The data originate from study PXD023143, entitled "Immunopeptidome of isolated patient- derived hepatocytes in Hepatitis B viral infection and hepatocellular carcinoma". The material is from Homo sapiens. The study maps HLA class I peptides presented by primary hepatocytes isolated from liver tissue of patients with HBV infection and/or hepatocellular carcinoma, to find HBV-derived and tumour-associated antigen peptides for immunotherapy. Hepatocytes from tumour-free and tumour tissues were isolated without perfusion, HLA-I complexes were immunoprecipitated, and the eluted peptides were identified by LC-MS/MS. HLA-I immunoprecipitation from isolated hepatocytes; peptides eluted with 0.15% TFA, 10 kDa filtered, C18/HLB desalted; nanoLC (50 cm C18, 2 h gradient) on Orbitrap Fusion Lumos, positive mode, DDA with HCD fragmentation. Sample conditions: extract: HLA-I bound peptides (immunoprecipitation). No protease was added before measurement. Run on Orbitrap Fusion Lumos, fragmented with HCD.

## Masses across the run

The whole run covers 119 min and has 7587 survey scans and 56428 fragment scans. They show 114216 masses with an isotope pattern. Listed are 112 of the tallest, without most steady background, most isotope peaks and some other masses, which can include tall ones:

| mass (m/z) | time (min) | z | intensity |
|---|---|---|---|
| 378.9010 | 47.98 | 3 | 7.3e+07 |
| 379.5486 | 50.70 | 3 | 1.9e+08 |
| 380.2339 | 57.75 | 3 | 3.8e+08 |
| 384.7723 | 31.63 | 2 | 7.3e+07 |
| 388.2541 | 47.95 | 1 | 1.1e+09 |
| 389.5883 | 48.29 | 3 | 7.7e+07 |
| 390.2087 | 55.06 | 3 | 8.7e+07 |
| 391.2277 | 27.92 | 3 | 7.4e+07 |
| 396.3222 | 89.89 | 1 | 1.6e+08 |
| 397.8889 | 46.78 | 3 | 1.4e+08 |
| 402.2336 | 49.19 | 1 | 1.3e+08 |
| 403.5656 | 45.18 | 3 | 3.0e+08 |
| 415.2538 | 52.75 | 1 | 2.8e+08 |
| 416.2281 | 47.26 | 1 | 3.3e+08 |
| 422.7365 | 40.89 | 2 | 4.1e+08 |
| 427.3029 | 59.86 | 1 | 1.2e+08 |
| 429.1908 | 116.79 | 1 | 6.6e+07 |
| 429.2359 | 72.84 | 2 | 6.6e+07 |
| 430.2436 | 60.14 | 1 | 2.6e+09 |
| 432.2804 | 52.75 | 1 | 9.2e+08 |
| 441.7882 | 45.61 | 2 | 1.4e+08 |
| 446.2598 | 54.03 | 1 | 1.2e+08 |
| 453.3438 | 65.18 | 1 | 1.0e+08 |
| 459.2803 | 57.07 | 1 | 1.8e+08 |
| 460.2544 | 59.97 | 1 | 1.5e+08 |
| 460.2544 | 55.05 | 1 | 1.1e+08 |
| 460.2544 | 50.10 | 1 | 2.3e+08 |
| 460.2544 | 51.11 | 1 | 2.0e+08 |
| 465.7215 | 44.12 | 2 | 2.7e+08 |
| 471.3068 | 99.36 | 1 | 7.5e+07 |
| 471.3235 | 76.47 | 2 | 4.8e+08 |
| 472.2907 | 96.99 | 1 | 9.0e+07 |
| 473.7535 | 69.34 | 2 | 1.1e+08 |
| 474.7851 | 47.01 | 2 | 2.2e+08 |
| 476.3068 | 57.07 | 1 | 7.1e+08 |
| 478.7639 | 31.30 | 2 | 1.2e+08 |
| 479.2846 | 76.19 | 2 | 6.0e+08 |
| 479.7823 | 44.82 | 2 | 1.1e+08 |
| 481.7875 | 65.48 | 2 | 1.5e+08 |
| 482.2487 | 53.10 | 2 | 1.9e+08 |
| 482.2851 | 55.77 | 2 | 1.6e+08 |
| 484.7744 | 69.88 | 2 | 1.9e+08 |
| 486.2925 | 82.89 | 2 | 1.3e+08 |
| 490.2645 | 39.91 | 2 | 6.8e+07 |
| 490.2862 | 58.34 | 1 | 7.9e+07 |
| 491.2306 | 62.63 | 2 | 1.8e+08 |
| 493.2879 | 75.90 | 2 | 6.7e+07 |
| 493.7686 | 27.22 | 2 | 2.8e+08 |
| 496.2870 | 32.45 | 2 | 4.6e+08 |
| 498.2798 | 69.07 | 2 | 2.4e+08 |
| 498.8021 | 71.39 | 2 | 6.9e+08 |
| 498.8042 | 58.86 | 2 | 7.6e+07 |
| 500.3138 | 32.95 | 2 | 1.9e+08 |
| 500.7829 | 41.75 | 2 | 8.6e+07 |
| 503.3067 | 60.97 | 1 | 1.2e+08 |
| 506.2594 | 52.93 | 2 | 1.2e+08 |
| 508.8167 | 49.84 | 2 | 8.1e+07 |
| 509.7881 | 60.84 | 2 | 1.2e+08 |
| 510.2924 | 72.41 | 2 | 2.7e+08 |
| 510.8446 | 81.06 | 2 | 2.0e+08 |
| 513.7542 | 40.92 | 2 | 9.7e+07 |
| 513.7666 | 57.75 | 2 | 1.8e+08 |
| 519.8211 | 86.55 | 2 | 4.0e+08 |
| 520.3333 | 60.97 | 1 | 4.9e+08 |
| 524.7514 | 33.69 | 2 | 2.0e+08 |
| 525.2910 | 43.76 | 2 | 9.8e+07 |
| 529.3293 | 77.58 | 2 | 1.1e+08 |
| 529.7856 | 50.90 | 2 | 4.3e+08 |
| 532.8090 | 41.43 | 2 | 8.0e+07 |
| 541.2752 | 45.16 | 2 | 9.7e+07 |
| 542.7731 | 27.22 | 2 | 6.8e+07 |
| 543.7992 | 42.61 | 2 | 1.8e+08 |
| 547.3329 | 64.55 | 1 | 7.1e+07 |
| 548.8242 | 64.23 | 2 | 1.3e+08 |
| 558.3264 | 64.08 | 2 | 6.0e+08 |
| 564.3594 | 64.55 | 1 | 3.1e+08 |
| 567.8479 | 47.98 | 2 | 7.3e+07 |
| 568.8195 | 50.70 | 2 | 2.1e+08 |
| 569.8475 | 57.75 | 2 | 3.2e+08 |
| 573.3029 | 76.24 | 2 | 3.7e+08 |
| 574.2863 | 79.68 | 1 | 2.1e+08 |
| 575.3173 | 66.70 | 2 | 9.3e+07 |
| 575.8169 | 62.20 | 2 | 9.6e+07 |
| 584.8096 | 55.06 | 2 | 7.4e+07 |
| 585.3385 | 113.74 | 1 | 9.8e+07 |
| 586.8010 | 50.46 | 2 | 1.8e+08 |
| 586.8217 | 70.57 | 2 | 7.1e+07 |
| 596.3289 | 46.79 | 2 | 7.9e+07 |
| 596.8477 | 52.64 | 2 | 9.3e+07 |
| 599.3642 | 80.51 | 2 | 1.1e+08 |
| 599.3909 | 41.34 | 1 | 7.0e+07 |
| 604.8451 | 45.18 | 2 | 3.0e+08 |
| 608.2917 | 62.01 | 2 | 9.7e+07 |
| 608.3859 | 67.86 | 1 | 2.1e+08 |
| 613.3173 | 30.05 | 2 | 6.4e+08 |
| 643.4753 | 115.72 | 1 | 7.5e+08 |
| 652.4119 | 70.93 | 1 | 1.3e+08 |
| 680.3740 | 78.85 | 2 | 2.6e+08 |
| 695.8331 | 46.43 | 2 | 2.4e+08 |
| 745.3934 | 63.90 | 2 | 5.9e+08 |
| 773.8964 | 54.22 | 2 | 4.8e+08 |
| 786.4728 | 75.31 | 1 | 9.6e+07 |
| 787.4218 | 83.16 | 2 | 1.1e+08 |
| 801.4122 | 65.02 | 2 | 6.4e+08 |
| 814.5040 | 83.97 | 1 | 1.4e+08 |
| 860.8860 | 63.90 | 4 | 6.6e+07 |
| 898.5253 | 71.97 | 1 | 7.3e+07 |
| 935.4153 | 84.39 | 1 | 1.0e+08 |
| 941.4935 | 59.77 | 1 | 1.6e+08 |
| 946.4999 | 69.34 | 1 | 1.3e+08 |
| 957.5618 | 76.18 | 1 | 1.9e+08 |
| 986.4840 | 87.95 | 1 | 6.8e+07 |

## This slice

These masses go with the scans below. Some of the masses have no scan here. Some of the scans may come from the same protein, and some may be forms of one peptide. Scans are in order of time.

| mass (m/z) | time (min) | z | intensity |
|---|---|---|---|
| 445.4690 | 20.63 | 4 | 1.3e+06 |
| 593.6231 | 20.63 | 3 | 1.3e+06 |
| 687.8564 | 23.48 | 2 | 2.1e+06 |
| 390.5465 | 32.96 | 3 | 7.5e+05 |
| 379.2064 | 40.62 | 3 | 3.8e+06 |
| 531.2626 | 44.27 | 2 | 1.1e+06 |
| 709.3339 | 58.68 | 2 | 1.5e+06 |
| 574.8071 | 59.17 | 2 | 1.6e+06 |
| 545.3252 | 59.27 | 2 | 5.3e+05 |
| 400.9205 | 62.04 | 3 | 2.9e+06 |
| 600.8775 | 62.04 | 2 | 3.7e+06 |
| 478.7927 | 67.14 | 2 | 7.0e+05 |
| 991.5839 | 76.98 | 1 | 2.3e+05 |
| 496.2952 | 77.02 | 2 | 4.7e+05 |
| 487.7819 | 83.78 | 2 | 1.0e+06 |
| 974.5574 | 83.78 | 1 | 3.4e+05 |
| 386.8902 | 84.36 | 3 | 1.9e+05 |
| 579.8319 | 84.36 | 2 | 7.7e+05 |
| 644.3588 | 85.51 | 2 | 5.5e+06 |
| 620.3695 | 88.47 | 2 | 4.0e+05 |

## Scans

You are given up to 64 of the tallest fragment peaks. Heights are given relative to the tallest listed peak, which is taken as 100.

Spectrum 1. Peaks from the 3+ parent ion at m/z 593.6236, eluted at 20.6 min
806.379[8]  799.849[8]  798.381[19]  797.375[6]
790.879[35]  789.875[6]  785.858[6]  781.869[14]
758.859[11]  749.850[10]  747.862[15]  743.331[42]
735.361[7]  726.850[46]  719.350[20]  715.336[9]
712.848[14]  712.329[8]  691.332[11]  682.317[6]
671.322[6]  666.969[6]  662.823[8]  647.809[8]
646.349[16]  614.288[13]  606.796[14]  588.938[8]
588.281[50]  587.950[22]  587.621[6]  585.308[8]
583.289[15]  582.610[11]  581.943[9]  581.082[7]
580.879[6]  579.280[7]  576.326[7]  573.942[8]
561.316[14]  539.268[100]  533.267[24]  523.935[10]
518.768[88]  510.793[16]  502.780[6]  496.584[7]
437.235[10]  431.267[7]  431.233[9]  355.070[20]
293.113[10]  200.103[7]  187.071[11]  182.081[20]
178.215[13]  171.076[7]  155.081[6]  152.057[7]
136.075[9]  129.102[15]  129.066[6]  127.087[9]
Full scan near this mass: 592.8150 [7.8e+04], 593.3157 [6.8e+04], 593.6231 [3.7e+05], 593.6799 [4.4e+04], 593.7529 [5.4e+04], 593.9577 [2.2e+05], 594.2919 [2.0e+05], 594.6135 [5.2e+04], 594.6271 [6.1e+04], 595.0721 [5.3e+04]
Explained peaks: y1 = 182.081, y9(2+) = 518.768, y10(2+) = 583.289, y11(2+) = 647.809, y12(2+) = 712.329, b2 = 200.103, b5 = 614.288, b6 = 743.331, b13(2+) = 735.361, y2-17 = 293.113, y13-17(2+) = 781.869, b11-17(2+) = 662.823, b12-17(2+) = 691.332, b13-17(2+) = 726.850, b14-17(2+) = 790.879, a6 = 715.336, p-18(3+) = 587.621, p-17(3+) = 587.950, immonium Y = 136.075
Best hit: AQREEEARRQSGAQY, probability 0.99

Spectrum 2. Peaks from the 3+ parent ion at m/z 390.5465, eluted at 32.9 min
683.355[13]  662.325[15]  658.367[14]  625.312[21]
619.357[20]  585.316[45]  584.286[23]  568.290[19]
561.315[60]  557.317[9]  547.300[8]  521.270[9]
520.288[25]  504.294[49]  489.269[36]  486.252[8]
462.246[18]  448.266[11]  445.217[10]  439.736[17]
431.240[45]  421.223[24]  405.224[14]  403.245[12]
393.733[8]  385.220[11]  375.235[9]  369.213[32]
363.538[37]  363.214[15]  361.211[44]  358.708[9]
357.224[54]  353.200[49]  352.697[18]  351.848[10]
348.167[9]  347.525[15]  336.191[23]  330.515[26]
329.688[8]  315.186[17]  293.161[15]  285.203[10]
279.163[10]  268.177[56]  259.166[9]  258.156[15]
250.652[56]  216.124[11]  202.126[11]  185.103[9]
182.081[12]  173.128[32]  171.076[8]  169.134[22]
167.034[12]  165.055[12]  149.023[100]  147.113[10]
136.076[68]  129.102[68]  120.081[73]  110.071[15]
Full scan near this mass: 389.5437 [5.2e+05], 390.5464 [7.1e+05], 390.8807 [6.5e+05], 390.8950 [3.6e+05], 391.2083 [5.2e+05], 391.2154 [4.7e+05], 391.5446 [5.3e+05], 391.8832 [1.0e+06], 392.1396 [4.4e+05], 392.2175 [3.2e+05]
Explained peaks: y3 = 421.223, y4 = 568.290, y5 = 625.312, y8(2+) = 521.270, b2 = 285.203, b3 = 448.266, y3-64 = 357.224, y4-64 = 504.294, y5-64 = 561.315, y6-64 = 658.367, y8-64(2+) = 489.269, b2-17 = 268.177, b3-17 = 431.240, b3-17(2+) = 216.124, b5-17 = 585.316, b5-17(2+) = 293.161, p-64(3+) = 369.213, immonium F = 120.081, immonium Y = 136.076
Best hit: KRYPGFM(ox)RV, probability 0.99

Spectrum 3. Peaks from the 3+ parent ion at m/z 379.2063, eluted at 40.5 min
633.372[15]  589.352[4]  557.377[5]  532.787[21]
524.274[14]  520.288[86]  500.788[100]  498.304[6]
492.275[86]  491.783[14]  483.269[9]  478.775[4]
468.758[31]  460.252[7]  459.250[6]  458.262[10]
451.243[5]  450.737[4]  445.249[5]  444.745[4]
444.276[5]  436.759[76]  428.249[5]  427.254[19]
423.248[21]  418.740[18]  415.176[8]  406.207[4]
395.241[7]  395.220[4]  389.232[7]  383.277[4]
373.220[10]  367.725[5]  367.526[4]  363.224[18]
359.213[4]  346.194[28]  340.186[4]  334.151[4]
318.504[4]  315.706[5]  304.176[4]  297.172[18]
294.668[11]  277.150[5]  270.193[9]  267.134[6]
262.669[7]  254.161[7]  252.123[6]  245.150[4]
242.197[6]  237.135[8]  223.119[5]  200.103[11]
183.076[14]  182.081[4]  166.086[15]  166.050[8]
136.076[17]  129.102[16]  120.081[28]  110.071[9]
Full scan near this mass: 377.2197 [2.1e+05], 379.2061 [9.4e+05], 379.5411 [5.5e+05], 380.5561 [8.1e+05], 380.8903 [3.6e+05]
Explained peaks: y1 = 166.086, y2 = 267.134, y4 = 520.288, y5 = 633.372, y6(2+) = 395.241, y7(2+) = 468.758, y8(2+) = 532.787, b2 = 200.103, b4(2+) = 252.123, y3-17 = 406.207, y7-64(2+) = 436.759, y8-64(2+) = 500.788, y8-17(2+) = 524.274, b2-17 = 183.076, immonium F = 120.081
Best hit: AQM(ox)RLPRTF, probability 0.99

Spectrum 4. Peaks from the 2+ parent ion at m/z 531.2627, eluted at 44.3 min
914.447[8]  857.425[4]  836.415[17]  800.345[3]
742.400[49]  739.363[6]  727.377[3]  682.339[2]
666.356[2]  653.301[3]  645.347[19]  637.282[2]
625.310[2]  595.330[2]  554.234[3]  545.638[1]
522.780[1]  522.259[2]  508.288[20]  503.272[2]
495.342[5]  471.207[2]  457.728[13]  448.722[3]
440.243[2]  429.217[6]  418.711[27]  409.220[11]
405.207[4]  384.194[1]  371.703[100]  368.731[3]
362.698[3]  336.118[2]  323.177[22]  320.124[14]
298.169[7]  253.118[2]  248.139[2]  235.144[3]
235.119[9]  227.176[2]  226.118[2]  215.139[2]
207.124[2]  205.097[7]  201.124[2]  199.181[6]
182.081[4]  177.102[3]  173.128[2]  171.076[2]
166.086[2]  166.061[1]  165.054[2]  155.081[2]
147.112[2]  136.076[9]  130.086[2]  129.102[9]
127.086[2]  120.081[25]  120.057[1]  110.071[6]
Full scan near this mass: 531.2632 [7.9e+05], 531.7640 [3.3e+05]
Explained peaks: y1 = 166.086, y2 = 253.118, y3 = 409.220, y4 = 508.288, y5 = 645.347, y5(2+) = 323.177, y6 = 742.400, y6(2+) = 371.703, y7 = 857.425, y7(2+) = 429.217, y8 = 914.447, y8(2+) = 457.728, b2 = 205.097, b3 = 320.124, b5 = 554.234, b6 = 653.301, b7(2+) = 405.207, b8(2+) = 448.722, y6-18(2+) = 362.698, a2 = 177.102, a6 = 625.310, p-18(2+) = 522.259, int. PH-28 = 207.124, int. PH = 235.119, immonium H = 110.071, immonium F = 120.081
Best hit: FGDPHVRSF, probability 0.99

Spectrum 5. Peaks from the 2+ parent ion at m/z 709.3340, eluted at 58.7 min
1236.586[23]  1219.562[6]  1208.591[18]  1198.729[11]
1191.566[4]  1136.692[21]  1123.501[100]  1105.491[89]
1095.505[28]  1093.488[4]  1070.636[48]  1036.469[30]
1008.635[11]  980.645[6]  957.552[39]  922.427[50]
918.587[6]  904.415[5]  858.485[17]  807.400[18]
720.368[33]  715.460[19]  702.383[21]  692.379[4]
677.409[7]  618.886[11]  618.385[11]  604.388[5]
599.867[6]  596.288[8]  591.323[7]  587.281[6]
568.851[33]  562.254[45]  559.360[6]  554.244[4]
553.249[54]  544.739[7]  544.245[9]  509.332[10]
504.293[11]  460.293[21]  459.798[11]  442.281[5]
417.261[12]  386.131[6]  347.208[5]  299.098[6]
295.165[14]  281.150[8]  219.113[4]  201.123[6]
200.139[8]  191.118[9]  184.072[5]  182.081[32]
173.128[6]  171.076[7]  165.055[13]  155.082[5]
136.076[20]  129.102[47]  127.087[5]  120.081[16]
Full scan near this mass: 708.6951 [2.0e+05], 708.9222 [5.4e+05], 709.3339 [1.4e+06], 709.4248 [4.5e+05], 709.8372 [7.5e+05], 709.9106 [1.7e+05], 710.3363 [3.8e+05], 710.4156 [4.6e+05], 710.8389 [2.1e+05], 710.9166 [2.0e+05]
Explained peaks: y1 = 182.081, y2 = 295.165, b3 = 417.261, b4 = 504.293, b5 = 591.323, b6 = 720.368, b7 = 807.400, b8 = 922.427, b9 = 1036.469, b10 = 1123.501, b10(2+) = 562.254, b11 = 1236.586, b8-18 = 904.415, b10-18 = 1105.491, b10-18(2+) = 553.249, b11-17 = 1219.562, a10 = 1095.505, a11 = 1208.591, int. SL-28 = 173.128, int. SL = 201.123, immonium F = 120.081, immonium Y = 136.076
Best hit: RLFSSESDNSLY, probability 0.99

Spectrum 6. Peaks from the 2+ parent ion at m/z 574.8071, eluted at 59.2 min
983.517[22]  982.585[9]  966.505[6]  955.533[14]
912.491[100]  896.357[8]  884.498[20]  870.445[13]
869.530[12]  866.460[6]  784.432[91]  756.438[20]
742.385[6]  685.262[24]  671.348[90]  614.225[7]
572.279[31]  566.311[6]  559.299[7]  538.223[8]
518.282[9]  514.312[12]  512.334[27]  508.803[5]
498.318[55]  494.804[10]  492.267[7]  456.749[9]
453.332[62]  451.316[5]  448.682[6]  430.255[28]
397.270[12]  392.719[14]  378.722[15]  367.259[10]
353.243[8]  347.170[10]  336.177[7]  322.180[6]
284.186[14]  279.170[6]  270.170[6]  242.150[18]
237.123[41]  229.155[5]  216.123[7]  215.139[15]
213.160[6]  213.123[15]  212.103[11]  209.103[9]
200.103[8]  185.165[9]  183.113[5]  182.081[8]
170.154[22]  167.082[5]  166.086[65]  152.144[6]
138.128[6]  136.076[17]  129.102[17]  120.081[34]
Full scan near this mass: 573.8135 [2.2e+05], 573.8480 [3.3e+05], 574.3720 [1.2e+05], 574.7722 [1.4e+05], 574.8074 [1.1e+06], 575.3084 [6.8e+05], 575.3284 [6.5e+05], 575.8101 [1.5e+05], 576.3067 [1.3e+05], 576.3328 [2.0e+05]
Explained peaks: y1 = 166.086, y2 = 237.123, b5 = 572.279, b6 = 671.348, b6(2+) = 336.177, b7 = 784.432, b7(2+) = 392.719, b8 = 912.491, b8(2+) = 456.749, b9(2+) = 492.267, y3-18 = 347.170, b9-17 = 966.505, a7 = 756.438, a8 = 884.498, int. VL-28 = 185.165, int. QA = 200.103, int. VL = 213.160, int. LQ = 242.150, immonium F = 120.081
Best hit: SQRAEVLQAF, probability 0.99

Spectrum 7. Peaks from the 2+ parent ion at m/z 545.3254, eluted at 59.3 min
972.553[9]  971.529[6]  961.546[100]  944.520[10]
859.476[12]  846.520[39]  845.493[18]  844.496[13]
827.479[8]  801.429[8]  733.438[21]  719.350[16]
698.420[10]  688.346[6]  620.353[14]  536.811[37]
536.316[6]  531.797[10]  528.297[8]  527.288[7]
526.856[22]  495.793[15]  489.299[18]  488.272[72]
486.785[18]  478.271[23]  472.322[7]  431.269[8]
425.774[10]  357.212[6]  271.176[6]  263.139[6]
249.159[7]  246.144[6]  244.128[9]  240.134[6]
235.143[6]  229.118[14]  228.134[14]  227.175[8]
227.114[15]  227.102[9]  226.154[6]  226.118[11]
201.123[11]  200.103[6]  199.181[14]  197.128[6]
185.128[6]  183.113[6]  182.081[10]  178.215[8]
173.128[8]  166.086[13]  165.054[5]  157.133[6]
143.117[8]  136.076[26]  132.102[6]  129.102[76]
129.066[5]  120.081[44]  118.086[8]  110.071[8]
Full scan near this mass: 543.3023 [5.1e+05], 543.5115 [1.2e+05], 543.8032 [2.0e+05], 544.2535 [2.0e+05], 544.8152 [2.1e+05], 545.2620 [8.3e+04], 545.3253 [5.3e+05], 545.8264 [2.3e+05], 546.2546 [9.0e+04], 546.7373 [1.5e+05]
Explained peaks: y1 = 118.086, y2 = 246.144, y5 = 620.353, y6 = 733.438, y7 = 846.520, y8 = 961.546, b2 = 244.128, b3 = 357.212, b7 = 844.496, b8 = 972.553, b8(2+) = 486.785, y2-18 = 228.134, y2-17 = 229.118, y8-17 = 944.520, b2-18 = 226.118, b2-17 = 227.102, b7-17 = 827.479, b8-17(2+) = 478.271, p-18(2+) = 536.316, p-17(2+) = 536.811, int. LL-28 = 199.181, int. AQ = 200.103, int. LL = 227.175, immonium F = 120.081
Best hit: KDLLRFAQV, probability 0.99

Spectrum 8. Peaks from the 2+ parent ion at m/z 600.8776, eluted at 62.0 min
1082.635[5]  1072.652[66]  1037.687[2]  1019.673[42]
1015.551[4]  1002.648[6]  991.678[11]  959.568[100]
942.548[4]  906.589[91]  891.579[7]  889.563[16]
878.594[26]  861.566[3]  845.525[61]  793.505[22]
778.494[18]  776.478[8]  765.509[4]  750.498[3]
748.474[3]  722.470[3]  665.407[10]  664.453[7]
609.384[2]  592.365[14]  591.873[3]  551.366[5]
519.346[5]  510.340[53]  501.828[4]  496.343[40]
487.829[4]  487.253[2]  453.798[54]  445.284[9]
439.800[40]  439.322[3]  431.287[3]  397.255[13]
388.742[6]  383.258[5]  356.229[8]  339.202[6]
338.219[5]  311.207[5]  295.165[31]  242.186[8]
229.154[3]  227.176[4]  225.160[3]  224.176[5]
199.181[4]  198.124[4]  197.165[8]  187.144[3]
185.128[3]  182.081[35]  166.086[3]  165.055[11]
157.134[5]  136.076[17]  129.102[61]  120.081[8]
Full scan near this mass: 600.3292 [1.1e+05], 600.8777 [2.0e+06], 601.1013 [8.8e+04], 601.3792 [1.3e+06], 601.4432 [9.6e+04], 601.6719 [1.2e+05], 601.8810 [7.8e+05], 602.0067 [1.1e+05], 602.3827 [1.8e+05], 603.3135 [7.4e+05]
Explained peaks: y1 = 182.081, y2 = 295.165, y5 = 592.365, y6 = 748.474, y7 = 845.525, y8 = 959.568, y9 = 1072.652, b2 = 242.186, b3 = 356.229, b5 = 609.384, b6 = 722.470, b7 = 793.505, b7(2+) = 397.255, b8 = 906.589, b8(2+) = 453.798, b9 = 1019.673, b9(2+) = 510.340, y8-17 = 942.548, b2-18 = 224.176, b2-17 = 225.160, b3-18 = 338.219, b3-17 = 339.202, b7-17 = 776.478, b7-17(2+) = 388.742, b8-17 = 889.563, b8-17(2+) = 445.284, b9-17 = 1002.648, b9-17(2+) = 501.828, a7 = 765.509, a8 = 878.594, a9 = 991.678, p-18(2+) = 591.873, int. LA-28 = 157.134, int. LA = 185.128, int. IL-28 = 199.181, int. IL = 227.176, int. PRLAI = 551.366, int. PRLAIL = 664.453, immonium Y = 136.076
Best hit: KLNPRLAILY, probability 0.99

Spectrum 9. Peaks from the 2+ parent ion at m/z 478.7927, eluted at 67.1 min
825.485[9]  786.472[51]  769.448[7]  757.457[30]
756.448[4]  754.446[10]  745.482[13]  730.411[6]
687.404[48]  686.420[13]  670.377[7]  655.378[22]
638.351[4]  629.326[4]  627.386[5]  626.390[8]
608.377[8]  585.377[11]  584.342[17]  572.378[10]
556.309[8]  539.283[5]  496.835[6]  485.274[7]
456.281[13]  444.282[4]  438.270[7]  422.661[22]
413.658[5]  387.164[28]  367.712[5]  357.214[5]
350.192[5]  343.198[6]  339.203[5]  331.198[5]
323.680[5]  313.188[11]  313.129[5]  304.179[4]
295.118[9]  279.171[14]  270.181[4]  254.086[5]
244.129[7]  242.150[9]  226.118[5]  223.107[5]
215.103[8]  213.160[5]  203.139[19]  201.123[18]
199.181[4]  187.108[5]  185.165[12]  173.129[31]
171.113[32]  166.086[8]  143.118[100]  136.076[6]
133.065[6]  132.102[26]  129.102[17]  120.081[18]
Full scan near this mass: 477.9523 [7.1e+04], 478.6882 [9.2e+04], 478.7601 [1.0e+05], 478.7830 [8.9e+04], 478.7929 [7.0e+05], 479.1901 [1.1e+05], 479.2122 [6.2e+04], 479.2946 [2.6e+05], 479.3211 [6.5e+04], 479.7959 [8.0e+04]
Explained peaks: y1 = 132.102, y2 = 203.139, y3 = 331.198, y4 = 444.282, y5 = 572.378, y6 = 687.404, y7 = 786.472, b2 = 171.113, b3 = 270.181, b6 = 626.390, b7 = 754.446, b8 = 825.485, y3-18 = 313.188, y6-17 = 670.377, y7-17 = 769.448, b6-18 = 608.377, a2 = 143.118, int. LV-28 = 185.165, int. VD-28 = 187.108, int. LV = 213.160, int. VD = 215.103, int. LQ = 242.150, int. DK = 244.129, int. VDK = 343.198, int. DKL = 357.214, int. LVDK = 456.281, int. DKLQ = 485.274
Best hit: GLVDKLQAL, probability 0.99

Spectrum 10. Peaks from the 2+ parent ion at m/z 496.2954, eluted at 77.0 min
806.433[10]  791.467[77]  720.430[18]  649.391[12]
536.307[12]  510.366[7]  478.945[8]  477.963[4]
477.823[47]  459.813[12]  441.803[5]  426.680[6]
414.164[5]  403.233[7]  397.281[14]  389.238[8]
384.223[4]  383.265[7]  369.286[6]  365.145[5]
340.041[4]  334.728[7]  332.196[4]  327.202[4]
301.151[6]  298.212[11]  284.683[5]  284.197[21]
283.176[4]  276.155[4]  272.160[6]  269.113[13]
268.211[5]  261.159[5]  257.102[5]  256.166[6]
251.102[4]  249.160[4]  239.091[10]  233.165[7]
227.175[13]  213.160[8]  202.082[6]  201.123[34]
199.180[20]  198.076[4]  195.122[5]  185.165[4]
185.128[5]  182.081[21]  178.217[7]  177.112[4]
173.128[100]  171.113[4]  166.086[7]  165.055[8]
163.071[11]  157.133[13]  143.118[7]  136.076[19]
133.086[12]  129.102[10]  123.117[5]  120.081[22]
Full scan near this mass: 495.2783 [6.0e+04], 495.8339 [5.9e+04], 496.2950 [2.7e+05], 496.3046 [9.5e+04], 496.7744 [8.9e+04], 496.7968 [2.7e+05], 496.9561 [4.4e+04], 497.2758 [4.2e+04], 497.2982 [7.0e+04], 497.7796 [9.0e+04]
Explained peaks: y2 = 276.155, y3 = 389.238, y4 = 536.307, y5 = 649.391, y6 = 720.430, y7 = 791.467, b2 = 201.123, b3 = 272.160, y1-18 = 129.102, a2 = 173.128, int. LAA = 256.166, int. ALF = 332.196, int. AALF = 403.233, immonium F = 120.081
Best hit: SLAALFLEK, probability 0.99

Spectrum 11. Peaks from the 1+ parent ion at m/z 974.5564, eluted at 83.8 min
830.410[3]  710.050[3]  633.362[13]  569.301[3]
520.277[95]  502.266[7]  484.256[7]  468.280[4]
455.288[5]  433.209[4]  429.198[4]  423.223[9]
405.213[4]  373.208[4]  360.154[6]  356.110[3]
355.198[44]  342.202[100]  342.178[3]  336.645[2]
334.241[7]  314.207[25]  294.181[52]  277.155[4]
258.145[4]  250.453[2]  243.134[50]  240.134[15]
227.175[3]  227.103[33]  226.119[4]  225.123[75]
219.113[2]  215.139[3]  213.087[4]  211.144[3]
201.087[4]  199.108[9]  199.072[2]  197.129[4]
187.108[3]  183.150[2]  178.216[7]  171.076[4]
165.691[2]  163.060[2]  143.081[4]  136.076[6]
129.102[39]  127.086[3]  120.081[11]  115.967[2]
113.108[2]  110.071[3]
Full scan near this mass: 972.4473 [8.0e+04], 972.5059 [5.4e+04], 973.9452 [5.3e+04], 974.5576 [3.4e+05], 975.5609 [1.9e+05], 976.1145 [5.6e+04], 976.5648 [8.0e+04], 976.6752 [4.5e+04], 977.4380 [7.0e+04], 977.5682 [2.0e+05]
Explained peaks: y2 = 294.181, y3 = 423.223, y4 = 520.277, y5 = 633.362, b2 = 243.134, b3 = 342.202, b4 = 455.288, y3-18 = 405.213, y4-18 = 502.266, a2 = 215.139, a3 = 314.207, int. IP-28 = 183.150, int. PE-28 = 199.108, int. IP = 211.144, int. PE = 227.103, int. EK-18 = 240.134, int. EK = 258.145, int. PEK = 355.198, int. IPEK = 468.280, immonium F = 120.081
Best hit: (ac)-SLVIPEKF, probability 0.99

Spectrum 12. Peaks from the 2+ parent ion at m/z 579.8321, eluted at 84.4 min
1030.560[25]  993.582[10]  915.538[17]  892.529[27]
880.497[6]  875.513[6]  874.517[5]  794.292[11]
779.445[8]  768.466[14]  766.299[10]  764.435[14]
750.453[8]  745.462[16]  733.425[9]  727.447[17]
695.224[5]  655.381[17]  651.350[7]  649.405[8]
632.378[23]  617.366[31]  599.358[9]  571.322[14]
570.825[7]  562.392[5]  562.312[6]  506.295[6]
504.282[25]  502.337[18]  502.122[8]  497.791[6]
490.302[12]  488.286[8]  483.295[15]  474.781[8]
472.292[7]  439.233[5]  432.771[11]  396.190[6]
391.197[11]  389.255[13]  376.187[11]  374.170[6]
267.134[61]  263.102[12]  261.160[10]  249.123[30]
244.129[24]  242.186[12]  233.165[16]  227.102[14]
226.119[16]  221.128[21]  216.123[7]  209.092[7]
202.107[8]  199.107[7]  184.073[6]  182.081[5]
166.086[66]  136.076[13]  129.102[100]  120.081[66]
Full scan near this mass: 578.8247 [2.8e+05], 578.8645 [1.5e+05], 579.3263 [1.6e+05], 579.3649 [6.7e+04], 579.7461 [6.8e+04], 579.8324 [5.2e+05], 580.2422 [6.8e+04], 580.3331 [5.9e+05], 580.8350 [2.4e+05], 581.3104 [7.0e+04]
Explained peaks: y1 = 166.086, y2 = 267.134, y5 = 655.381, y6 = 768.466, y7 = 915.538, y8 = 1030.560, b2 = 244.129, b3 = 391.197, b4 = 504.282, b5 = 632.378, b6 = 745.462, b7 = 892.529, b8 = 993.582, y2-18 = 249.123, y3-18 = 396.190, y6-18 = 750.453, b2-18 = 226.119, b2-17 = 227.102, b3-17 = 374.170, b6-18 = 727.447, b7-18 = 874.517, b8-18(2+) = 488.286, p-18(2+) = 570.825, p-17(2+) = 571.322, int. FL-28 = 233.165, int. LK = 242.186, int. FL = 261.160, int. DF = 263.102, int. DFL = 376.187, int. FLK = 389.255, int. KIFT = 490.302, int. FLKI = 502.337, immonium F = 120.081
Best hit: KDFLKIFTF, probability 0.99

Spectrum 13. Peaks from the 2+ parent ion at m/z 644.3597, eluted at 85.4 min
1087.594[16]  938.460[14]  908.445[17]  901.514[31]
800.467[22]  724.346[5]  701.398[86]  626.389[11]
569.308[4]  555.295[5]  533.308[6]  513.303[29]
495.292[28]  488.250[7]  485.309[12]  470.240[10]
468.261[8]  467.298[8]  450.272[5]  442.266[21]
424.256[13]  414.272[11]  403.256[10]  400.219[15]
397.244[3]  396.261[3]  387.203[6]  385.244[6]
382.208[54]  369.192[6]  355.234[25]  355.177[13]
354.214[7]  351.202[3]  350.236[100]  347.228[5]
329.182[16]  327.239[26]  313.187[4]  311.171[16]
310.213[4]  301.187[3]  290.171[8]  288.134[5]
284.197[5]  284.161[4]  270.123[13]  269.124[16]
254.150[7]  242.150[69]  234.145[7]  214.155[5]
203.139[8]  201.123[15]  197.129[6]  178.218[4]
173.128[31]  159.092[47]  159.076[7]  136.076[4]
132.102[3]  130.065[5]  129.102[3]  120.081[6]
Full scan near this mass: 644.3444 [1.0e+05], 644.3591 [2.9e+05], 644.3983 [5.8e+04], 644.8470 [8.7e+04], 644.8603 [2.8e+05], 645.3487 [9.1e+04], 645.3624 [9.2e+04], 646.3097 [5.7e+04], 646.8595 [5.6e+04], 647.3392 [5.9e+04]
Explained peaks: y2 = 234.145, y3 = 347.228, y4 = 533.308, y6 = 701.398, y6(2+) = 351.202, y7 = 800.467, y8 = 901.514, y9 = 1087.594, b2 = 201.123, b3 = 387.203, b4 = 488.250, y1-18 = 129.102, b3-18 = 369.192, b4-18 = 470.240, b5-18 = 569.308, a2 = 173.128, int. PAW = 355.177, int. PAWI = 468.261, int. PAWIS = 555.295, immonium W = 159.092
Best hit: SLWTVPAWISK, probability 0.99

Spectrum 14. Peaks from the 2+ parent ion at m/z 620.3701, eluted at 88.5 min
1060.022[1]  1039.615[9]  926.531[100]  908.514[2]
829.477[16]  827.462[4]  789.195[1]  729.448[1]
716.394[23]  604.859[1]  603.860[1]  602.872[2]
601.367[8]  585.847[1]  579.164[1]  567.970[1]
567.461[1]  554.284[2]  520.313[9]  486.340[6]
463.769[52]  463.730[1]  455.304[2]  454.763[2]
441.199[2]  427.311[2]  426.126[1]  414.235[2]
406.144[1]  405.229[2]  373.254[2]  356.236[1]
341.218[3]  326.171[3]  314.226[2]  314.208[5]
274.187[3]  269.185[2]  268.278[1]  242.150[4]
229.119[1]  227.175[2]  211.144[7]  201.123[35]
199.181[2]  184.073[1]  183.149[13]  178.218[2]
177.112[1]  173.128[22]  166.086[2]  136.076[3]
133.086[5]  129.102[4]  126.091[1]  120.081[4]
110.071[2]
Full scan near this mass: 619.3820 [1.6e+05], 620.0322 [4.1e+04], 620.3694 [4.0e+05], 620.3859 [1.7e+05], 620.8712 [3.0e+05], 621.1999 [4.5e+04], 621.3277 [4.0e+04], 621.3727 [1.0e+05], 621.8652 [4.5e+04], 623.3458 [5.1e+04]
Explained peaks: y2 = 274.187, y3 = 373.254, y4 = 486.340, y5 = 601.367, y6 = 716.394, y7 = 829.477, y8 = 926.531, y8(2+) = 463.769, y9 = 1039.615, y9(2+) = 520.313, b2 = 201.123, b3 = 314.208, y8-18 = 908.514, y8-18(2+) = 454.763, a2 = 173.128, int. LP-28 = 183.149, int. LL-28 = 199.181, int. LP = 211.144, int. LL = 227.175, int. LD = 229.119, int. PLD = 326.171, int. PLDD = 441.199, int. PLDDI = 554.284
Best hit: SLLPLDDIVRV, probability 0.99

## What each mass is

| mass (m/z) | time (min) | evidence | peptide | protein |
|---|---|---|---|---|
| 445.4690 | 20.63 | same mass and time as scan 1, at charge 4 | AQREEEARRQSGAQY | ST13 |
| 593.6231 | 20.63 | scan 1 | AQREEEARRQSGAQY | ST13 |
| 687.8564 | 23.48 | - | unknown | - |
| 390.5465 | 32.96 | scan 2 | KRYPGFM(ox)RV | SRRT |
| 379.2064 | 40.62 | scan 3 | AQM(ox)RLPRTF | ABCG8 |
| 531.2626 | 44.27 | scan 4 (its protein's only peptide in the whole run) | FGDPHVRSF | HJV (rests on one peptide) |
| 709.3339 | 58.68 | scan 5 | RLFSSESDNSLY | ABCG8 |
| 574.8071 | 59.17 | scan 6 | SQRAEVLQAF | ITPR2 |
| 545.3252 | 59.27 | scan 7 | KDLLRFAQV | FEM1B |
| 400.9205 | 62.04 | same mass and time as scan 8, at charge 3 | KLNPRLAILY | ST13 (or a close relative) |
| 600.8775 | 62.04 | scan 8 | KLNPRLAILY | ST13 (or a close relative) |
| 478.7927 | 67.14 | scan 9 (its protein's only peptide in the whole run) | GLVDKLQAL | CIAPIN1 (rests on one peptide) |
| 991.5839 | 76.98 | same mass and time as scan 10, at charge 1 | SLAALFLEK | ABCG8 |
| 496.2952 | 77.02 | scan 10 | SLAALFLEK | ABCG8 |
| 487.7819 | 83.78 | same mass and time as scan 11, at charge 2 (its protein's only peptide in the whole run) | (ac)-SLVIPEKF | RPS18 (rests on one peptide) |
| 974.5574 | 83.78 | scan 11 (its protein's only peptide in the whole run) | (ac)-SLVIPEKF | RPS18 (rests on one peptide) |
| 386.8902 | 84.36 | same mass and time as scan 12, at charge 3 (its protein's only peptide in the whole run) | KDFLKIFTF | NDC80 (rests on one peptide) |
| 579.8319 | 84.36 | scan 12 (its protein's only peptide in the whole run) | KDFLKIFTF | NDC80 (rests on one peptide) |
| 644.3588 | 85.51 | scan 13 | SLWTVPAWISK | ABCG8 |
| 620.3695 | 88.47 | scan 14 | SLLPLDDIVRV | ITPR2 (or a close relative) |

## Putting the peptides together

- Scans 1 and 8: 2 peptides of Hsc70-interacting protein (ST13, P50502). These scans cover residues 142-151 and 264-278 of its 369 residues. 1 of the peptides could also come from a close relative.
- Scans 3, 5, 10 and 13: 4 peptides of ATP-binding cassette sub-family G member 8 (ABCG8, Q9H221). These scans cover residues 26-37, 171-179, 344-352 and 582-592 of its 673 residues.
- Scans 6 and 14: 2 peptides of Inositol 1,4,5-trisphosphate-gated calcium channel ITPR2 (ITPR2, Q14571). These scans cover residues 1085-1094 and 1399-1409 of its 2701 residues. 1 of the peptides could also come from a close relative.